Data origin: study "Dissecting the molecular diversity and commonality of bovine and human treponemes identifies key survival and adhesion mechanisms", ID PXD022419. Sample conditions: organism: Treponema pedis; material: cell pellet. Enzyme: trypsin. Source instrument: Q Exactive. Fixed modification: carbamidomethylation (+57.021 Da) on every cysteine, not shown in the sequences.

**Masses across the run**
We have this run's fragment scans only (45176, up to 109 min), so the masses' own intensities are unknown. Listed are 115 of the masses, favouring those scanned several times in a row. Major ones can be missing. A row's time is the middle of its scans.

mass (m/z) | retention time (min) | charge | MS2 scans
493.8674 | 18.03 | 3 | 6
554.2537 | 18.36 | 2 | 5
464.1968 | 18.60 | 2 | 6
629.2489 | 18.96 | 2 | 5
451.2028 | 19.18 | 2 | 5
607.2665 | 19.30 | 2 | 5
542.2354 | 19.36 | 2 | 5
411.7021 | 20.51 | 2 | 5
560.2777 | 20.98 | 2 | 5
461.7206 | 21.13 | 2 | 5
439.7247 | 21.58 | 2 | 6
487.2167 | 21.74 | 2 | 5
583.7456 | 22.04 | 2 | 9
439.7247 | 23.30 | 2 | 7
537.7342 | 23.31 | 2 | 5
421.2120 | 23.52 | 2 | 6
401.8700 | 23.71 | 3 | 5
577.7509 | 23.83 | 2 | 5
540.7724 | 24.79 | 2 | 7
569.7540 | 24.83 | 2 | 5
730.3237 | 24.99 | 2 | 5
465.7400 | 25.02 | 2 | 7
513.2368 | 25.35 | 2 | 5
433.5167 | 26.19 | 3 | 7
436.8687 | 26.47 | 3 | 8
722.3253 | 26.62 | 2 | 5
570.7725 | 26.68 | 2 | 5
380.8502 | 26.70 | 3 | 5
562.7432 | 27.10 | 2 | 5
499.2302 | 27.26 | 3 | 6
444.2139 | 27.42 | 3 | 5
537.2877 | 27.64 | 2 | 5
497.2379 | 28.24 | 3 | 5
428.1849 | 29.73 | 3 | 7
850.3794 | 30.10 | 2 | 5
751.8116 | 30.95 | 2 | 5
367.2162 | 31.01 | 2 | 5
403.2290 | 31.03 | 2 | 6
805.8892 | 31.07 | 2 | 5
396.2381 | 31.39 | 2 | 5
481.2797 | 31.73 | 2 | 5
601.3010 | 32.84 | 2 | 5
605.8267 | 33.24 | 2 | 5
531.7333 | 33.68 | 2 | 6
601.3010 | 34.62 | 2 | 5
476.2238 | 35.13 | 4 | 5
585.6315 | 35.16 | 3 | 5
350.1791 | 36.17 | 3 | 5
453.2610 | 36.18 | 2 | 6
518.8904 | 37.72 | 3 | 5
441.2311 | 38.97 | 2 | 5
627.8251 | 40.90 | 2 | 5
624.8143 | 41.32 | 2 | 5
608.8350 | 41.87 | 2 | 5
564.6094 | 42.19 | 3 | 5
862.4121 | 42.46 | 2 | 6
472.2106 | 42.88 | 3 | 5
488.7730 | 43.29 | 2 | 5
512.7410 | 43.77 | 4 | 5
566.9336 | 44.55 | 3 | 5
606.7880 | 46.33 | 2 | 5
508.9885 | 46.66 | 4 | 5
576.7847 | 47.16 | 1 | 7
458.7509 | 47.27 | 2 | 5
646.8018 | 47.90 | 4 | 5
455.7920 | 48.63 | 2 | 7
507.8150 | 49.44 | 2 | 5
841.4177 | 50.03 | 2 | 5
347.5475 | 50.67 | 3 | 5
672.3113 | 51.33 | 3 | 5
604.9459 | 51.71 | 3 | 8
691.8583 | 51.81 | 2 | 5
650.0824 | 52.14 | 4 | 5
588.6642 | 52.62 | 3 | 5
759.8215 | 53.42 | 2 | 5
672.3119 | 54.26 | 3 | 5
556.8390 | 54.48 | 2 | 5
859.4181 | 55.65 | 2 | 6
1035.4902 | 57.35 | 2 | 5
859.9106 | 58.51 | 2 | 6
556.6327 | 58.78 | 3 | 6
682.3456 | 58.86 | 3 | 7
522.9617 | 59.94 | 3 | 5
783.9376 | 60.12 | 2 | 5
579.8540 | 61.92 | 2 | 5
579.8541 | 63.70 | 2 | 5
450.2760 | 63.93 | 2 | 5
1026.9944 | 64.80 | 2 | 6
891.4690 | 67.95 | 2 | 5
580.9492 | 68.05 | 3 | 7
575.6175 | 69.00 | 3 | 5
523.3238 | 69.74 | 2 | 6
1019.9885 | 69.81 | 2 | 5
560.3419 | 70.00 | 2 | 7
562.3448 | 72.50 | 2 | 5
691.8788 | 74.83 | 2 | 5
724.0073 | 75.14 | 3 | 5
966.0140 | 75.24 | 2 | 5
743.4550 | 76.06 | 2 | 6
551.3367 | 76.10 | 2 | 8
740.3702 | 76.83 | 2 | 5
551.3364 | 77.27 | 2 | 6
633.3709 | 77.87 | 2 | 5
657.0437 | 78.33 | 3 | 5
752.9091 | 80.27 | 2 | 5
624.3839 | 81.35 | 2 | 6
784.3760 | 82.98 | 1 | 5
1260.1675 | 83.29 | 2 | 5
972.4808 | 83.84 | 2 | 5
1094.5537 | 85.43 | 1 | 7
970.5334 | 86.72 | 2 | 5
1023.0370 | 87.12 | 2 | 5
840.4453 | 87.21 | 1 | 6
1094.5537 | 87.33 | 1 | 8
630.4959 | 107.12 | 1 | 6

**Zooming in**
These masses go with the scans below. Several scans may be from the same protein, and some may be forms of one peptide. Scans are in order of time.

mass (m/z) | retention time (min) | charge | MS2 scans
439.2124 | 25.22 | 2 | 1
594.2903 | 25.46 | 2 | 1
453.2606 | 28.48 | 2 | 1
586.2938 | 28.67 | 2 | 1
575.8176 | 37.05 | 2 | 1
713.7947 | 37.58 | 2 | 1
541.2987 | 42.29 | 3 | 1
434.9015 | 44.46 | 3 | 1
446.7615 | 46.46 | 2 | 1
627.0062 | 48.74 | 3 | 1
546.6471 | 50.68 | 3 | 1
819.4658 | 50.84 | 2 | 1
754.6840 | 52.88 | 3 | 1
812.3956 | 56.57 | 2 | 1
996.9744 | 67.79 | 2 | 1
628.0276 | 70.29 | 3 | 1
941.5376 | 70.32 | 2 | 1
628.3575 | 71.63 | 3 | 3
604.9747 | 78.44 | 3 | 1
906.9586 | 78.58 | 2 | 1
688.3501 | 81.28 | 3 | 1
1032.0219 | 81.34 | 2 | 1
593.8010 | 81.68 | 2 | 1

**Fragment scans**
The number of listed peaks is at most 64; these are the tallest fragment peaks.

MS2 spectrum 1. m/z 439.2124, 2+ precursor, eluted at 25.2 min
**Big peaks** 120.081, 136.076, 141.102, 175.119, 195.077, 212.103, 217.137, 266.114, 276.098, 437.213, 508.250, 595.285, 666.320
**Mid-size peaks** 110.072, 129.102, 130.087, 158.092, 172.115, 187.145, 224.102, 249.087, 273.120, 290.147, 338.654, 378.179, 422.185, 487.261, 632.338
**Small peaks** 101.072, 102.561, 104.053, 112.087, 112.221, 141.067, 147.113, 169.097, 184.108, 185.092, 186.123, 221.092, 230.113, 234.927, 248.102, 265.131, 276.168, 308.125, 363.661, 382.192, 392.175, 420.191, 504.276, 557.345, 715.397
Candidate: NPASAFDR - secure, 99%
From: Glycosyl hydrolase (TPE_1945, S6A8U1, Treponema pedis)
Assignments: 112.087: imm. R-NH3, 120.081: imm. F, 141.102: internal PA-CO, 158.092: y1-NH3, 169.097: internal PA, 175.119: y1, 184.108: a2, 195.077: b2-NH3, 212.103: b2, 230.113: internal ASA, 265.131: b3-H2O, 266.114: b3-NH3, 273.120: y2-NH3, 290.147: y2, 382.192: y7++, 420.191: y3-NH3, 437.213: y3, 508.250: y4, 595.285: y5, 666.320: y6

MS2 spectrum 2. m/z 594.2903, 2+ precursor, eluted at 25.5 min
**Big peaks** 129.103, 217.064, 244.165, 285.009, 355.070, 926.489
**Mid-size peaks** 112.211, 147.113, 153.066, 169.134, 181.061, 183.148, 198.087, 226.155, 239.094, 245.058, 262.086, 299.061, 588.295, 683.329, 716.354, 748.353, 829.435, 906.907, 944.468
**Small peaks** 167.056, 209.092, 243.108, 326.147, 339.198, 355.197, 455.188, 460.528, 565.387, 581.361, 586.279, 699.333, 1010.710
Candidate: M[Oxidation]NPLQNTEPK - secure, 99%
From: Cytosol non-specific dipeptidase (TPE_1481, S6A3Z7, Treponema pedis)
Assignments: 129.103: y1-H2O, 147.113: y1, 198.087: b2-CH4SO, 226.155: y2-H2O, 244.165: y2, 245.058: b2-NH3, 262.086: b2, 339.198: internal PLQ, 355.197: y3-H2O, 455.188: b4-NH3, 588.295: y5, 683.329: internal PLQNTE, 699.333: y6-NH3, 716.354: y6, 829.435: y7, 926.489: y8

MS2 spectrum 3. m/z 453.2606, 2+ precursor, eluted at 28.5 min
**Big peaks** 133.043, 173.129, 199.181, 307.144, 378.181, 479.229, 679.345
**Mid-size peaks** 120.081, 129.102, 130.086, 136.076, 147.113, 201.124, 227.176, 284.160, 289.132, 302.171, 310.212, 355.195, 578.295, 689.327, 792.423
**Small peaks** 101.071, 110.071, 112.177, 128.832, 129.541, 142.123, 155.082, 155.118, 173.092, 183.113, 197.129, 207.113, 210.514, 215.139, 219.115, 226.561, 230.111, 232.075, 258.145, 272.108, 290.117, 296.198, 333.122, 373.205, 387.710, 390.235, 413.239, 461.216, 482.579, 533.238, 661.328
Candidate: LLTVTACK - secure, 99%
From: Cytosol non-specific dipeptidase (TPE_1481, S6A3Z7, Treponema pedis)
Assignments: 129.102: y1-H2O, 130.086: y1-NH3, 133.043: imm. C(cam), 147.113: y1, 155.082: internal TA-H2O, 173.092: internal TA, 173.129: internal TV-CO, 183.113: internal TV-H2O, 197.129: internal LT-H2O, 199.181: a2, 201.124: internal TV, 215.139: internal LT, 227.176: b2, 232.075: internal AC, 284.160: internal TVT-H2O, 289.132: y2-H2O, 290.117: y2-NH3, 302.171: internal TVT, 307.144: y2, 310.212: b3-H2O, 333.122: internal TAC, 378.181: y3, 387.710: y7-H2O++, 461.216: y4-H2O, 479.229: y4, 578.295: y5, 679.345: y6, 792.423: y7

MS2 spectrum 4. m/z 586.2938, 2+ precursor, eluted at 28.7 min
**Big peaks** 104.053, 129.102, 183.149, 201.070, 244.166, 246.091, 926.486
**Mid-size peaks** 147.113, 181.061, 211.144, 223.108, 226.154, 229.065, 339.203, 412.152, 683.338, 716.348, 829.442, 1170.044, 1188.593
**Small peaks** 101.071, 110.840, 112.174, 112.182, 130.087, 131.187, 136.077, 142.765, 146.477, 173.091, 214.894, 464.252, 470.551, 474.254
Relative to scan 2, the neutral mass is about 15.99 Da lighter. The peaks in common include scan 2's y1, y2, y6, y7 and y8. Moved by the same mass: that scan's b2 to 246.091.
Candidate: MNPLQNTEPK - secure, 99%
From: Cytosol non-specific dipeptidase (TPE_1481, S6A3Z7, Treponema pedis)
Assignments: 101.071: imm. Q, 104.053: imm. M, 129.102: y1-H2O, 130.087: y1-NH3, 147.113: y1, 183.149: internal PL-CO, 211.144: internal PL, 226.154: y2-H2O, 229.065: b2-NH3, 244.166: y2, 246.091: b2, 339.203: internal PLQ, 474.254: y4, 683.338: internal PLQNTE, 716.348: y6, 829.442: y7, 926.486: y8

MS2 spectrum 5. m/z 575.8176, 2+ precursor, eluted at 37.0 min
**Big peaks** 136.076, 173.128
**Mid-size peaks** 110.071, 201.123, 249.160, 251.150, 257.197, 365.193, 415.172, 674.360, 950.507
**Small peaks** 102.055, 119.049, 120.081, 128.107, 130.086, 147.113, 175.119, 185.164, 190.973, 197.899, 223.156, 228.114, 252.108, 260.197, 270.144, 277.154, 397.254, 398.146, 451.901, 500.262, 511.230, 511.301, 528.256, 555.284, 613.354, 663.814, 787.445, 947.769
Candidate: SLYIYNHLK - secure, 99%
From: Glycosyl hydrolase (TPE_1945, S6A8U1, Treponema pedis)
Assignments: 110.071: imm. H, 130.086: y1-NH3, 136.076: imm. Y, 147.113: y1, 173.128: a2, 201.123: b2, 223.156: internal HL-CO, 249.160: internal LY-CO, 251.150: internal HL, 252.108: internal NH, 260.197: y2, 277.154: internal LY, 365.193: internal NHL, 397.254: y3, 415.172: internal YNH, 511.301: y4, 528.256: internal IYNH, 674.360: y5, 787.445: y6, 950.507: y7

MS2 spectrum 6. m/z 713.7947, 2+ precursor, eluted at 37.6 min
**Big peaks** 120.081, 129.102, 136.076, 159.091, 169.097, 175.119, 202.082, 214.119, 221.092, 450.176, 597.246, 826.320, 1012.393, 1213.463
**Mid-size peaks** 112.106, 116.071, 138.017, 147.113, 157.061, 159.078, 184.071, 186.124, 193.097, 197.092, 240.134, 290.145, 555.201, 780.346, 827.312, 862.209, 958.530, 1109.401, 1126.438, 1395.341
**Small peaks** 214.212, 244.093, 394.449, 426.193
Candidate: VNSNWNDFCDR - secure, 99%
From: Glycosyl hydrolase (TPE_1945, S6A8U1, Treponema pedis)
Assignments: 120.081: imm. F, 159.091: imm. W, 175.119: y1, 184.071: internal NS-H2O, 186.124: a2, 197.092: b2-NH3, 202.082: internal NS, 214.119: b2, 290.145: y2, 450.176: y3, 555.201: y8-NH3++, 597.246: y4, 826.320: y6, 1012.393: y7, 1109.401: y8-NH3, 1126.438: y8, 1213.463: y9

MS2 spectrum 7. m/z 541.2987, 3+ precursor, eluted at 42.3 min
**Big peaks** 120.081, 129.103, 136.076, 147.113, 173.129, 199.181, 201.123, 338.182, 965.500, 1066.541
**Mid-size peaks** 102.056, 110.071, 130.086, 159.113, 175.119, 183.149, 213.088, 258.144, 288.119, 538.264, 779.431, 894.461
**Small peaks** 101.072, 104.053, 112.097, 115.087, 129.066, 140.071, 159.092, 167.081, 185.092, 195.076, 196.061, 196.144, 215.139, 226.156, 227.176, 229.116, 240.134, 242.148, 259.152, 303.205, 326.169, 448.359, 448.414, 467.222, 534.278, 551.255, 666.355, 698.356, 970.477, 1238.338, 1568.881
Candidate: IIETVTADLKAEYR - secure, 99%
From: Cytosol non-specific dipeptidase (TPE_1481, S6A3Z7, Treponema pedis)
Assignments: 102.056: imm. E, 136.076: imm. Y, 175.119: y1, 199.181: a2, 227.176: b2, 288.119: internal TAD, 338.182: y2, 467.222: y3, 538.264: y4, 666.355: y5, 698.356: y12++, 779.431: y6, 894.461: y7, 965.500: y8, 1066.541: y9

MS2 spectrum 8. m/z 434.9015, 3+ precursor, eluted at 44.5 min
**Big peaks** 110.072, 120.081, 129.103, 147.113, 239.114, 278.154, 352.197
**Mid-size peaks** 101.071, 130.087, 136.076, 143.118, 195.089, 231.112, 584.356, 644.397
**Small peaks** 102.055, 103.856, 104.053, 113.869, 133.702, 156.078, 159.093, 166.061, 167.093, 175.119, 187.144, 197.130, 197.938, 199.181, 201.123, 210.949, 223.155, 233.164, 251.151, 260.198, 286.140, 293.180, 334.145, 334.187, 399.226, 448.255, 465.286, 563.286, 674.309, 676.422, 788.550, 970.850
Candidate: LTHLFQDGIMK - probable, 95%
From: Glycosyl hydrolase (TPE_1945, S6A8U1, Treponema pedis)
Assignments: 101.071: imm. Q, 104.053: imm. M, 110.072: imm. H, 120.081: imm. F, 129.103: y1-H2O, 130.087: y1-NH3, 147.113: y1, 187.144: a2, 197.130: b2-H2O, 223.155: internal HL-CO, 239.114: internal TH, 251.151: internal HL, 278.154: y2, 286.140: internal DGI, 334.187: b3-H2O, 352.197: b3, 448.255: y4, 465.286: b4, 563.286: y5, 674.309: y6-NH3

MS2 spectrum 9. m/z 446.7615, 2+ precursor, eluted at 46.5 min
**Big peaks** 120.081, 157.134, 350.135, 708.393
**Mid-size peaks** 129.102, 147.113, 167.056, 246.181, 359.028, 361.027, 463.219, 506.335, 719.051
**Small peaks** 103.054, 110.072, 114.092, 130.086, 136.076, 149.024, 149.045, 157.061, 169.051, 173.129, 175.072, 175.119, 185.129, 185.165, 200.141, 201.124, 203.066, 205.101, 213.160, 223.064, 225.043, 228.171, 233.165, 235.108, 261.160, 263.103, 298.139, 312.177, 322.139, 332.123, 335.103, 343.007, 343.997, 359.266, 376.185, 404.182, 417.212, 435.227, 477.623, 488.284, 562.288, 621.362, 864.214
Candidate: AISDFLVK - secure, 99%
From: Cytosol non-specific dipeptidase (TPE_1481, S6A3Z7, Treponema pedis)
Assignments: 120.081: imm. F, 129.102: y1-H2O, 130.086: y1-NH3, 147.113: y1, 157.134: a2, 173.129: internal IS-CO, 175.072: internal SD-CO, 185.129: b2, 185.165: internal LV-CO, 201.124: internal IS, 203.066: internal SD, 213.160: internal LV, 228.171: y2-H2O, 233.165: internal FL-CO, 235.108: internal DF-CO, 246.181: y2, 261.160: internal FL, 263.103: internal DF, 332.123: internal SDF-H2O, 350.135: internal SDF, 359.266: y3, 376.185: internal DFL, 463.219: internal ISDF, 506.335: y4, 621.362: y5, 708.393: y6

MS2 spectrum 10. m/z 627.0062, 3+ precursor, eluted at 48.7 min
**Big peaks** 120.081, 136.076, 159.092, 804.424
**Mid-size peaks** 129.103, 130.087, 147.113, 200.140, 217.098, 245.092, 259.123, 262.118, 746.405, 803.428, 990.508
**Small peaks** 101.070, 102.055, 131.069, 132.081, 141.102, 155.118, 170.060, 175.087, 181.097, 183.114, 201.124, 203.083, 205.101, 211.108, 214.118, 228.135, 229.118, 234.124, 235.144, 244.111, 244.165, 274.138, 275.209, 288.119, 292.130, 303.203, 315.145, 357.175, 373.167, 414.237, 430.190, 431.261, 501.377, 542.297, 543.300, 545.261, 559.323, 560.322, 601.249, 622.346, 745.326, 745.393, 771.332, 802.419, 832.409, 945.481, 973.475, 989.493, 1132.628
Candidate: NLEVYQDTAMNVIIKK - probable, 90%
From: Cytosol non-specific dipeptidase (TPE_1481, S6A3Z7, Treponema pedis)
Assignments: 101.070: imm. Q, 102.055: imm. E, 129.103: y1-H2O, 130.087: y1-NH3, 136.076: imm. Y, 147.113: y1, 200.140: a2, 211.108: b2-NH3, 228.135: b2, 275.209: y2, 357.175: b3, 501.377: y4, 622.346: y11-NH3++

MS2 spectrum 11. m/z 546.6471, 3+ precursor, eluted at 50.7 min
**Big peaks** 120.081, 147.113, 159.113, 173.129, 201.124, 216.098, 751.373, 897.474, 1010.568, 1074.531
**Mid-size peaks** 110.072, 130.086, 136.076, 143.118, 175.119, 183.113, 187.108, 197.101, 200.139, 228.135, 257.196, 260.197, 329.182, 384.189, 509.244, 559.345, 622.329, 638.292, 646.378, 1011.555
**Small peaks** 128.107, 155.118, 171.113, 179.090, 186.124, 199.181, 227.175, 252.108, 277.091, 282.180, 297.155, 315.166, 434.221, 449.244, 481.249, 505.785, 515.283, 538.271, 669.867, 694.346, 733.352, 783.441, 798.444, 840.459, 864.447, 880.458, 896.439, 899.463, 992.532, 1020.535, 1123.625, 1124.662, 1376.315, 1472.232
Candidate: ISVTNLLGGHSGIEIK - secure, 99%
From: Cytosol non-specific dipeptidase (TPE_1481, S6A3Z7, Treponema pedis)
Assignments: 110.072: imm. H, 130.086: y1-NH3, 143.118: internal LG-CO, 147.113: y1, 159.113: internal SV-CO, 171.113: internal LG, 173.129: a2, 183.113: b2-H2O, 187.108: internal SV, 199.181: internal LL-CO, 200.139: internal NL-CO, 201.124: b2, 216.098: internal TN, 227.175: internal LL, 228.135: internal NL, 252.108: internal GGH, 260.197: y2, 282.180: b3-H2O, 297.155: internal VTN-H2O, 315.166: internal VTN, 329.182: internal TNL, 449.244: y9++, 505.785: y10++, 515.283: b5, 559.345: y5, 646.378: y6, 669.867: y13++, 783.441: y7, 840.459: y8, 880.458: y9-NH3, 897.474: y9, 1010.568: y10

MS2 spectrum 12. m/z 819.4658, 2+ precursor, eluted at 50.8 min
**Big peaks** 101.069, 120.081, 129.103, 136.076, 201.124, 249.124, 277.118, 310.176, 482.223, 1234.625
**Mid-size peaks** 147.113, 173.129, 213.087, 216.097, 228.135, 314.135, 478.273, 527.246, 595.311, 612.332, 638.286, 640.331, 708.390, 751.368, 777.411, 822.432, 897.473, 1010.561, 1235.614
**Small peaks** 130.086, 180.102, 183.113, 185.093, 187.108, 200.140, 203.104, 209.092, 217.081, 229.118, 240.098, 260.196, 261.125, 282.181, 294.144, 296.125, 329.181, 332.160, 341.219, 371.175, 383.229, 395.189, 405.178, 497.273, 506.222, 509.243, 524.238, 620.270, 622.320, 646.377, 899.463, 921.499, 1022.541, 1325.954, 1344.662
Same neutral mass as scan 11, at another charge and at about the same time. The peaks in common include that scan's b2, y1, y2, y6, y9 and y10.
Candidate: ISVTNLLGGHSGIEIK - probable, 90%
From: Cytosol non-specific dipeptidase (TPE_1481, S6A3Z7, Treponema pedis)
Assignments: 129.103: y1-H2O, 130.086: y1-NH3, 147.113: y1, 173.129: a2, 183.113: b2-H2O, 201.124: b2, 260.196: y2, 282.181: b3-H2O, 383.229: b4-H2O, 497.273: b5-H2O, 646.377: y6, 897.473: y9, 1010.561: y10

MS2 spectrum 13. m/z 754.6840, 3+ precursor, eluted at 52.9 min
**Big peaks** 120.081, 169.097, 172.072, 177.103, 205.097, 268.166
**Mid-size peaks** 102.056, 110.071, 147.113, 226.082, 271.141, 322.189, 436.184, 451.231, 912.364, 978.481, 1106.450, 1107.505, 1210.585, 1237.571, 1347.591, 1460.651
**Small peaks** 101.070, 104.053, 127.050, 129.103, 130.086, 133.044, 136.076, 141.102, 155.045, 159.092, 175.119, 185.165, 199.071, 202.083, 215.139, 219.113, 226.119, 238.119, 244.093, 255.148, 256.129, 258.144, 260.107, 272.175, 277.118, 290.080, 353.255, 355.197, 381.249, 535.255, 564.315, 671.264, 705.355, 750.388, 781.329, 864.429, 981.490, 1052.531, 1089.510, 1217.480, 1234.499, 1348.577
Candidate: GFENSPAVILQGHMDMVCEK - secure, 99%
From: Cytosol non-specific dipeptidase (TPE_1481, S6A3Z7, Treponema pedis)
Assignments: 101.070: imm. Q, 102.056: imm. E, 104.053: imm. M, 110.071: imm. H, 120.081: imm. F, 129.103: y1-H2O, 130.086: y1-NH3, 133.044: imm. C(cam), 141.102: internal PA-CO, 147.113: y1, 169.097: internal PA, 177.103: a2, 202.083: internal NS, 205.097: b2, 226.082: internal EN-H2O, 238.119: internal SPA-H2O, 244.093: internal EN, 256.129: internal SPA, 258.144: y2-H2O, 260.107: internal VC, 268.166: internal PAV, 277.118: internal FE, 290.080: internal CE, 355.197: internal SPAV, 381.249: internal PAVI, 436.184: y3, 535.255: y4, 781.329: y6, 864.429: y15++, 912.364: y7, 1106.450: y9, 1217.480: y10-NH3, 1234.499: y10, 1347.591: y11, 1460.651: y12
Likely interfering peptide: GNVMQNNWIEFR (2+, m/z 754.36): 172.072: b2, 175.119: y1, 271.141: b3, 322.189: y2, 451.231: y3, 564.315: y4, 978.481: y7

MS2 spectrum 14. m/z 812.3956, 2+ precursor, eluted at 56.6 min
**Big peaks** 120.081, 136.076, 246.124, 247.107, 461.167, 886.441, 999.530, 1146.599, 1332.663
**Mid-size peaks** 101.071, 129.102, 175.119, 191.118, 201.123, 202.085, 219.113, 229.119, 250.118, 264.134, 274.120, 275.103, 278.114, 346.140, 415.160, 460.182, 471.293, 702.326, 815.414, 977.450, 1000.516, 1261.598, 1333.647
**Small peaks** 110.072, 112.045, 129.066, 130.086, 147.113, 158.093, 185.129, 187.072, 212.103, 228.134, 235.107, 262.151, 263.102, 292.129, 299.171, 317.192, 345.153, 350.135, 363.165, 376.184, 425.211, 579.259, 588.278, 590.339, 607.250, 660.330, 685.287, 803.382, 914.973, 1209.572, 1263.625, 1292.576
Candidate: QYADFIAINYYSR - secure, 99%
From: Glycosyl hydrolase (TPE_1945, S6A8U1, Treponema pedis)
Assignments: 101.071: a1, 120.081: imm. F, 136.076: imm. Y, 158.093: y1-NH3, 175.119: y1, 185.129: internal IA, 187.072: internal AD, 228.134: internal IN, 235.107: internal YA, 250.118: internal NY-CO, 262.151: y2, 263.102: internal DF, 264.134: a2, 274.120: b2-H2O, 275.103: b2-NH3, 278.114: internal NY, 292.129: b2, 299.171: internal AIN, 345.153: b3-H2O, 346.140: b3-NH3, 350.135: internal YAD, 363.165: b3, 376.184: internal DFI, 425.211: y3, 460.182: b4-H2O, 461.167: b4-NH3, 588.278: y4, 607.250: b5-H2O, 685.287: y5-NH3, 702.326: y5, 803.382: prec-H2O++, 815.414: y6, 886.441: y7, 999.530: y8, 1146.599: y9, 1332.663: y11

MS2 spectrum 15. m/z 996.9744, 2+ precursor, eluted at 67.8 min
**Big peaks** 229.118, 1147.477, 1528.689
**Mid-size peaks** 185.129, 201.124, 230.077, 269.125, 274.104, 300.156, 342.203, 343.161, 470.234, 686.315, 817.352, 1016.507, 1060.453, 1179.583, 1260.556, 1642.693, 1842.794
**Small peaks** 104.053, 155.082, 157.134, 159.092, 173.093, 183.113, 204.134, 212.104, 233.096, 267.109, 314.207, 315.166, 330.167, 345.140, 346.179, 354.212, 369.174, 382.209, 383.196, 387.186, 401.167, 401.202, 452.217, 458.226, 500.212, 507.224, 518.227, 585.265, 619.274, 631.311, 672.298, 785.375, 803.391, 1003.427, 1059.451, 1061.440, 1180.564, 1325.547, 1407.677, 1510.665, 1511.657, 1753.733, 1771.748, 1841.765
Candidate: NDLGWDIYPEGLIECAK - probable, 90%
From: Glycosyl hydrolase (TPE_1945, S6A8U1, Treponema pedis)
Assignments: 159.092: imm. W, 201.124: y2-NH3, 230.077: b2, 315.166: a3, 343.161: b3, 507.224: y4, 1016.507: y9, 1179.583: y10, 1260.556: b11, 1407.677: y12
Likely interfering peptide: IDIATGDLTMIAENPGNISGWMTDHEGK (3+, m/z 996.14): 204.134: y2, 229.118: b2, 342.203: b3, 470.234: y4, 585.265: y5, 686.315: y6, 817.352: y7, 1003.427: y8, 1060.453: y9, 1147.477: y10, 1528.689: y14

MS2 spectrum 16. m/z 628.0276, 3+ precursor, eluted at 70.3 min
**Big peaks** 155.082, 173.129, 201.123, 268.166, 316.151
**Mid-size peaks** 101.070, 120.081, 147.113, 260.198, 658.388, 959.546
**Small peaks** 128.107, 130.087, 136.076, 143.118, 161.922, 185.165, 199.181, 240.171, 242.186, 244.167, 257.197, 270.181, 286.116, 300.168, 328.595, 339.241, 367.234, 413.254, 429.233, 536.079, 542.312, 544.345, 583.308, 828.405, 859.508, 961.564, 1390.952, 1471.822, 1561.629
Candidate: SLDIPGLVQTSLNNGILK - secure, 99%
From: Cytosol non-specific dipeptidase (TPE_1481, S6A3Z7, Treponema pedis)
Assignments: 101.070: imm. Q, 130.087: y1-NH3, 147.113: y1, 155.082: internal PG, 173.129: a2, 201.123: b2, 242.186: y2-H2O, 260.198: y2, 268.166: internal IPG, 270.181: internal GLV, 286.116: internal NNG, 316.151: b3, 367.234: internal PGLV, 429.233: b4, 544.345: y5, 583.308: b6, 658.388: y6, 959.546: y9

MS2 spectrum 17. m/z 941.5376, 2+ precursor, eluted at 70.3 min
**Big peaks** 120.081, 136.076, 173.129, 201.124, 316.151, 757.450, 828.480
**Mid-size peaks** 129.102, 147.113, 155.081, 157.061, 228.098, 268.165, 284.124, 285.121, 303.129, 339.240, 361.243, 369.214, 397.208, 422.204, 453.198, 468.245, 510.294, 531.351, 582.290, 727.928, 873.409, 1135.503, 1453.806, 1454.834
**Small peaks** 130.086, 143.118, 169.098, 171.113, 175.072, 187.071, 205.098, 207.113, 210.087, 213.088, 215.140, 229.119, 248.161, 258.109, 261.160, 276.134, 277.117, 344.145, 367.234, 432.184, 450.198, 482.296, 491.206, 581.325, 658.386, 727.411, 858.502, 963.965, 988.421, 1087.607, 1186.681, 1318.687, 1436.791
Same neutral mass as scan 16, in a different charge state and at about the same time. Shared peaks include scan 16's b2, b3, y1 and y6.
Candidate: SLDIPGLVQTSLNNGILK - probable, 90%
From: Cytosol non-specific dipeptidase (TPE_1481, S6A3Z7, Treponema pedis)
Assignments: 129.102: y1-H2O, 130.086: y1-NH3, 147.113: y1, 173.129: a2, 201.124: b2, 268.165: internal IPG, 316.151: b3, 367.234: internal PGLV, 658.386: y6, 727.411: y14++, 858.502: y8, 1087.607: y10, 1186.681: y11, 1436.791: y14-NH3
Likely interfering peptide: SSAGFIDDFLAPEGIITK (2+, m/z 940.99): 175.072: b2, 248.161: y2, 303.129: b4, 361.243: y3, 450.198: b5, 531.351: y5, 757.450: y7, 828.480: y8, 1318.687: y12

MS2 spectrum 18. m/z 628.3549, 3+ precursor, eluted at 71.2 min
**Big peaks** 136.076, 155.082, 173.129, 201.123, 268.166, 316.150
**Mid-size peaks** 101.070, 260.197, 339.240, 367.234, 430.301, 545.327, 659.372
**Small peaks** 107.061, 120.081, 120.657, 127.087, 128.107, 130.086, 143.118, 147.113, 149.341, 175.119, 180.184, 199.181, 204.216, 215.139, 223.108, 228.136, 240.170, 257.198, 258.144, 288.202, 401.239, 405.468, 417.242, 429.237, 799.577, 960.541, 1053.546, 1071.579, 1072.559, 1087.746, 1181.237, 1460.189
Against scan 16, this peptide measures about 0.98 Da heavier. The peaks in common include scan 16's b2, b3, b4, y1 and y2. Shifted by that mass: that scan's y5 to 545.327, y6 to 659.372, y9 to 960.541.
Candidate: SLDIPGLVQTSLNN[Deamidated]GILK - secure, 98%
From: Cytosol non-specific dipeptidase (TPE_1481, S6A3Z7, Treponema pedis)
Assignments: 101.070: imm. Q, 127.087: internal PG-CO, 130.086: y1-NH3, 147.113: y1, 155.082: internal PG, 173.129: a2, 201.123: b2, 228.136: internal VQ, 260.197: y2, 268.166: internal IPG, 316.150: b3, 367.234: internal PGLV, 401.239: a4, 429.237: b4, 430.301: y4, 545.327: y5, 659.372: y6, 960.541: y9

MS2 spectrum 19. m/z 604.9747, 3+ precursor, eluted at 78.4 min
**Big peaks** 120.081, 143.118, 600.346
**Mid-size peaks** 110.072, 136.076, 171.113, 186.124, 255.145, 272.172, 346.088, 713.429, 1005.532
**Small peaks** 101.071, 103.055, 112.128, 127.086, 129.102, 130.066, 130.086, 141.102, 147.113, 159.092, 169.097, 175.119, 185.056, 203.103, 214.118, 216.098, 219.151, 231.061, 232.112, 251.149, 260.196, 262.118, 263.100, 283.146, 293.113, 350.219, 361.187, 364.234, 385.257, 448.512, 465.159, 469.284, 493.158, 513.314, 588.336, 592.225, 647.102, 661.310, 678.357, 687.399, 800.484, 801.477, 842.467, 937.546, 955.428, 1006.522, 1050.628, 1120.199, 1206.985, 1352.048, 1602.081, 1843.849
Candidate: NVFNWFYEISQIPR - secure, 99%
From: Cytosol non-specific dipeptidase (TPE_1481, S6A3Z7, Treponema pedis)
Assignments: 101.071: imm. Q, 120.081: imm. F, 136.076: imm. Y, 159.092: imm. W, 175.119: y1, 186.124: a2, 214.118: b2, 216.098: internal SQ, 255.145: y2-NH3, 262.118: internal FN, 272.172: y2, 293.113: internal YE, 361.187: b3, 385.257: y3, 513.314: y4, 600.346: y5, 661.310: b5, 713.429: y6, 842.467: y7, 1005.532: y8

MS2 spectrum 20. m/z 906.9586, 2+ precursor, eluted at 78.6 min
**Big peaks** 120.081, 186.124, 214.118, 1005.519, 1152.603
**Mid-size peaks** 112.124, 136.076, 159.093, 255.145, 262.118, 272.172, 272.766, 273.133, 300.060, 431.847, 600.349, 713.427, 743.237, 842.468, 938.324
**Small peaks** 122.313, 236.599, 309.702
The same neutral mass as scan 19, in a different charge state and at about the same time. Recurring here: scan 19's b2, y2, y5, y6, y7 and y8.
Candidate: NVFNWFYEISQIPR - secure, 99%
From: Cytosol non-specific dipeptidase (TPE_1481, S6A3Z7, Treponema pedis)
Assignments: 120.081: imm. F, 136.076: imm. Y, 159.093: imm. W, 186.124: a2, 214.118: b2, 255.145: y2-NH3, 262.118: internal FN, 272.172: y2, 600.349: y5, 713.427: y6, 842.468: y7, 1005.519: y8, 1152.603: y9

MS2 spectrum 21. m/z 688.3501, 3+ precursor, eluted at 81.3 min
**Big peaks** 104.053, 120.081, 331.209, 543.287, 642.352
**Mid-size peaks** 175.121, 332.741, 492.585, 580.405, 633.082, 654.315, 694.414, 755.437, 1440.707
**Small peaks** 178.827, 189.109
Candidate: QLSDNLIDFMMIVPDGVR - probable, 90%
From: Cytosol non-specific dipeptidase (TPE_1481, S6A3Z7, Treponema pedis)
Assignments: 104.053: imm. M, 120.081: imm. F, 175.121: y1, 331.209: y3, 543.287: y5, 642.352: y6, 654.315: b6-NH3, 755.437: y7

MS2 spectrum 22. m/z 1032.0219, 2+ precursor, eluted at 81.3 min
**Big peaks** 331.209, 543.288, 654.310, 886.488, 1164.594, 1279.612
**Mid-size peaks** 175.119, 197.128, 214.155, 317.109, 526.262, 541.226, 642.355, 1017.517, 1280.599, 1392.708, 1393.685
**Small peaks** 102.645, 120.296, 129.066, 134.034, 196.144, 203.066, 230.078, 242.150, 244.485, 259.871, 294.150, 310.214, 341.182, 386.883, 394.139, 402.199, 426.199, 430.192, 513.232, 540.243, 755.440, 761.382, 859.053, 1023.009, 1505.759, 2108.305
Same neutral mass as scan 21, at another charge and at about the same time. The peaks in common include scan 21's y1, y3, y5, y6 and y7.
Candidate: QLSDNLIDFMMIVPDGVR - secure, 99%
From: Cytosol non-specific dipeptidase (TPE_1481, S6A3Z7, Treponema pedis)
Assignments: 175.119: y1, 197.128: internal VP, 203.066: internal SD, 214.155: a2, 230.078: internal DN, 242.150: b2, 310.214: internal IVP, 317.109: internal SDN, 331.209: y3, 426.199: b4-H2O, 430.192: internal LSDN, 526.262: y5-NH3, 540.243: b5-H2O, 541.226: b5-NH3, 543.288: y5, 642.355: y6, 654.310: b6-NH3, 755.440: y7, 886.488: y8, 1017.517: y9, 1023.009: prec-H2O++, 1164.594: y10, 1279.612: y11, 1392.708: y12, 1505.759: y13

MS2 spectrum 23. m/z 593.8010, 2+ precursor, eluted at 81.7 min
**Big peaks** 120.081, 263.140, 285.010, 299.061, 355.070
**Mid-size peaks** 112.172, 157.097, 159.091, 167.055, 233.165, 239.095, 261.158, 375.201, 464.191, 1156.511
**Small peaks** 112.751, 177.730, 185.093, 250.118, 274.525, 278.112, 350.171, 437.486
Candidate: no peptide assigned

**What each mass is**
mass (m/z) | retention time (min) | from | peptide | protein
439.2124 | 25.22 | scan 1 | NPASAFDR | Glycosyl hydrolase (S6A8U1)
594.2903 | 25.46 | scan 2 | M[Oxidation]NPLQNTEPK | Cytosol non-specific dipeptidase (S6A3Z7)
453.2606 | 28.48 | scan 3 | LLTVTACK | Cytosol non-specific dipeptidase (S6A3Z7)
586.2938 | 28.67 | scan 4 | MNPLQNTEPK | Cytosol non-specific dipeptidase (S6A3Z7)
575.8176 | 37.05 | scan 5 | SLYIYNHLK | Glycosyl hydrolase (S6A8U1)
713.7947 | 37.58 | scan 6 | VNSNWNDFCDR | Glycosyl hydrolase (S6A8U1)
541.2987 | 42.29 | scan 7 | IIETVTADLKAEYR | Cytosol non-specific dipeptidase (S6A3Z7)
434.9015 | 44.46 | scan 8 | LTHLFQDGIMK | Glycosyl hydrolase (S6A8U1)
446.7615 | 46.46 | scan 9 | AISDFLVK | Cytosol non-specific dipeptidase (S6A3Z7)
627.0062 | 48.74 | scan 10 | NLEVYQDTAMNVIIKK | Cytosol non-specific dipeptidase (S6A3Z7)
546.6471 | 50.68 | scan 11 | ISVTNLLGGHSGIEIK | Cytosol non-specific dipeptidase (S6A3Z7)
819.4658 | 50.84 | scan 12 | ISVTNLLGGHSGIEIK | Cytosol non-specific dipeptidase (S6A3Z7)
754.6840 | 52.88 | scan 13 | GFENSPAVILQGHMDMVCEK | Cytosol non-specific dipeptidase (S6A3Z7)
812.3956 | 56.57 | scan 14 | QYADFIAINYYSR | Glycosyl hydrolase (S6A8U1)
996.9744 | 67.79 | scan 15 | NDLGWDIYPEGLIECAK | Glycosyl hydrolase (S6A8U1)
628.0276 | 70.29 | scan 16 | SLDIPGLVQTSLNNGILK | Cytosol non-specific dipeptidase (S6A3Z7)
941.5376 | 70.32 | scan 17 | SLDIPGLVQTSLNNGILK | Cytosol non-specific dipeptidase (S6A3Z7)
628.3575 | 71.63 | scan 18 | SLDIPGLVQTSLNN[Deamidated]GILK | Cytosol non-specific dipeptidase (S6A3Z7)
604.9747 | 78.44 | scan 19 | NVFNWFYEISQIPR | Cytosol non-specific dipeptidase (S6A3Z7)
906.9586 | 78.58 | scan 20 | NVFNWFYEISQIPR | Cytosol non-specific dipeptidase (S6A3Z7)
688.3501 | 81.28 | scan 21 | QLSDNLIDFMMIVPDGVR | Cytosol non-specific dipeptidase (S6A3Z7)
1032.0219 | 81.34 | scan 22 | QLSDNLIDFMMIVPDGVR | Cytosol non-specific dipeptidase (S6A3Z7)
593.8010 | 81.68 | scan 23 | unlabelled | -

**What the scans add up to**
- Scans 1, 5, 6, 8, 14 and 15: 6 peptides of Glycosyl hydrolase (TPE_1945, S6A8U1, Treponema pedis). These scans cover residues 24-34, 226-233, 239-249, 270-282, 299-315 and 341-349 of its 427 residues.
- Scans 2, 3, 4, 7, 9, 10, 11, 12, 13, 16, 17, 18, 19, 20, 21 and 22: 10 peptides of Cytosol non-specific dipeptidase (TPE_1481, S6A3Z7, Treponema pedis). These scans cover residues 1-24, 31-38, 44-59, 64-83, 204-219, 275-288, 293-300, 312-329 and 332-349 of its 481 residues.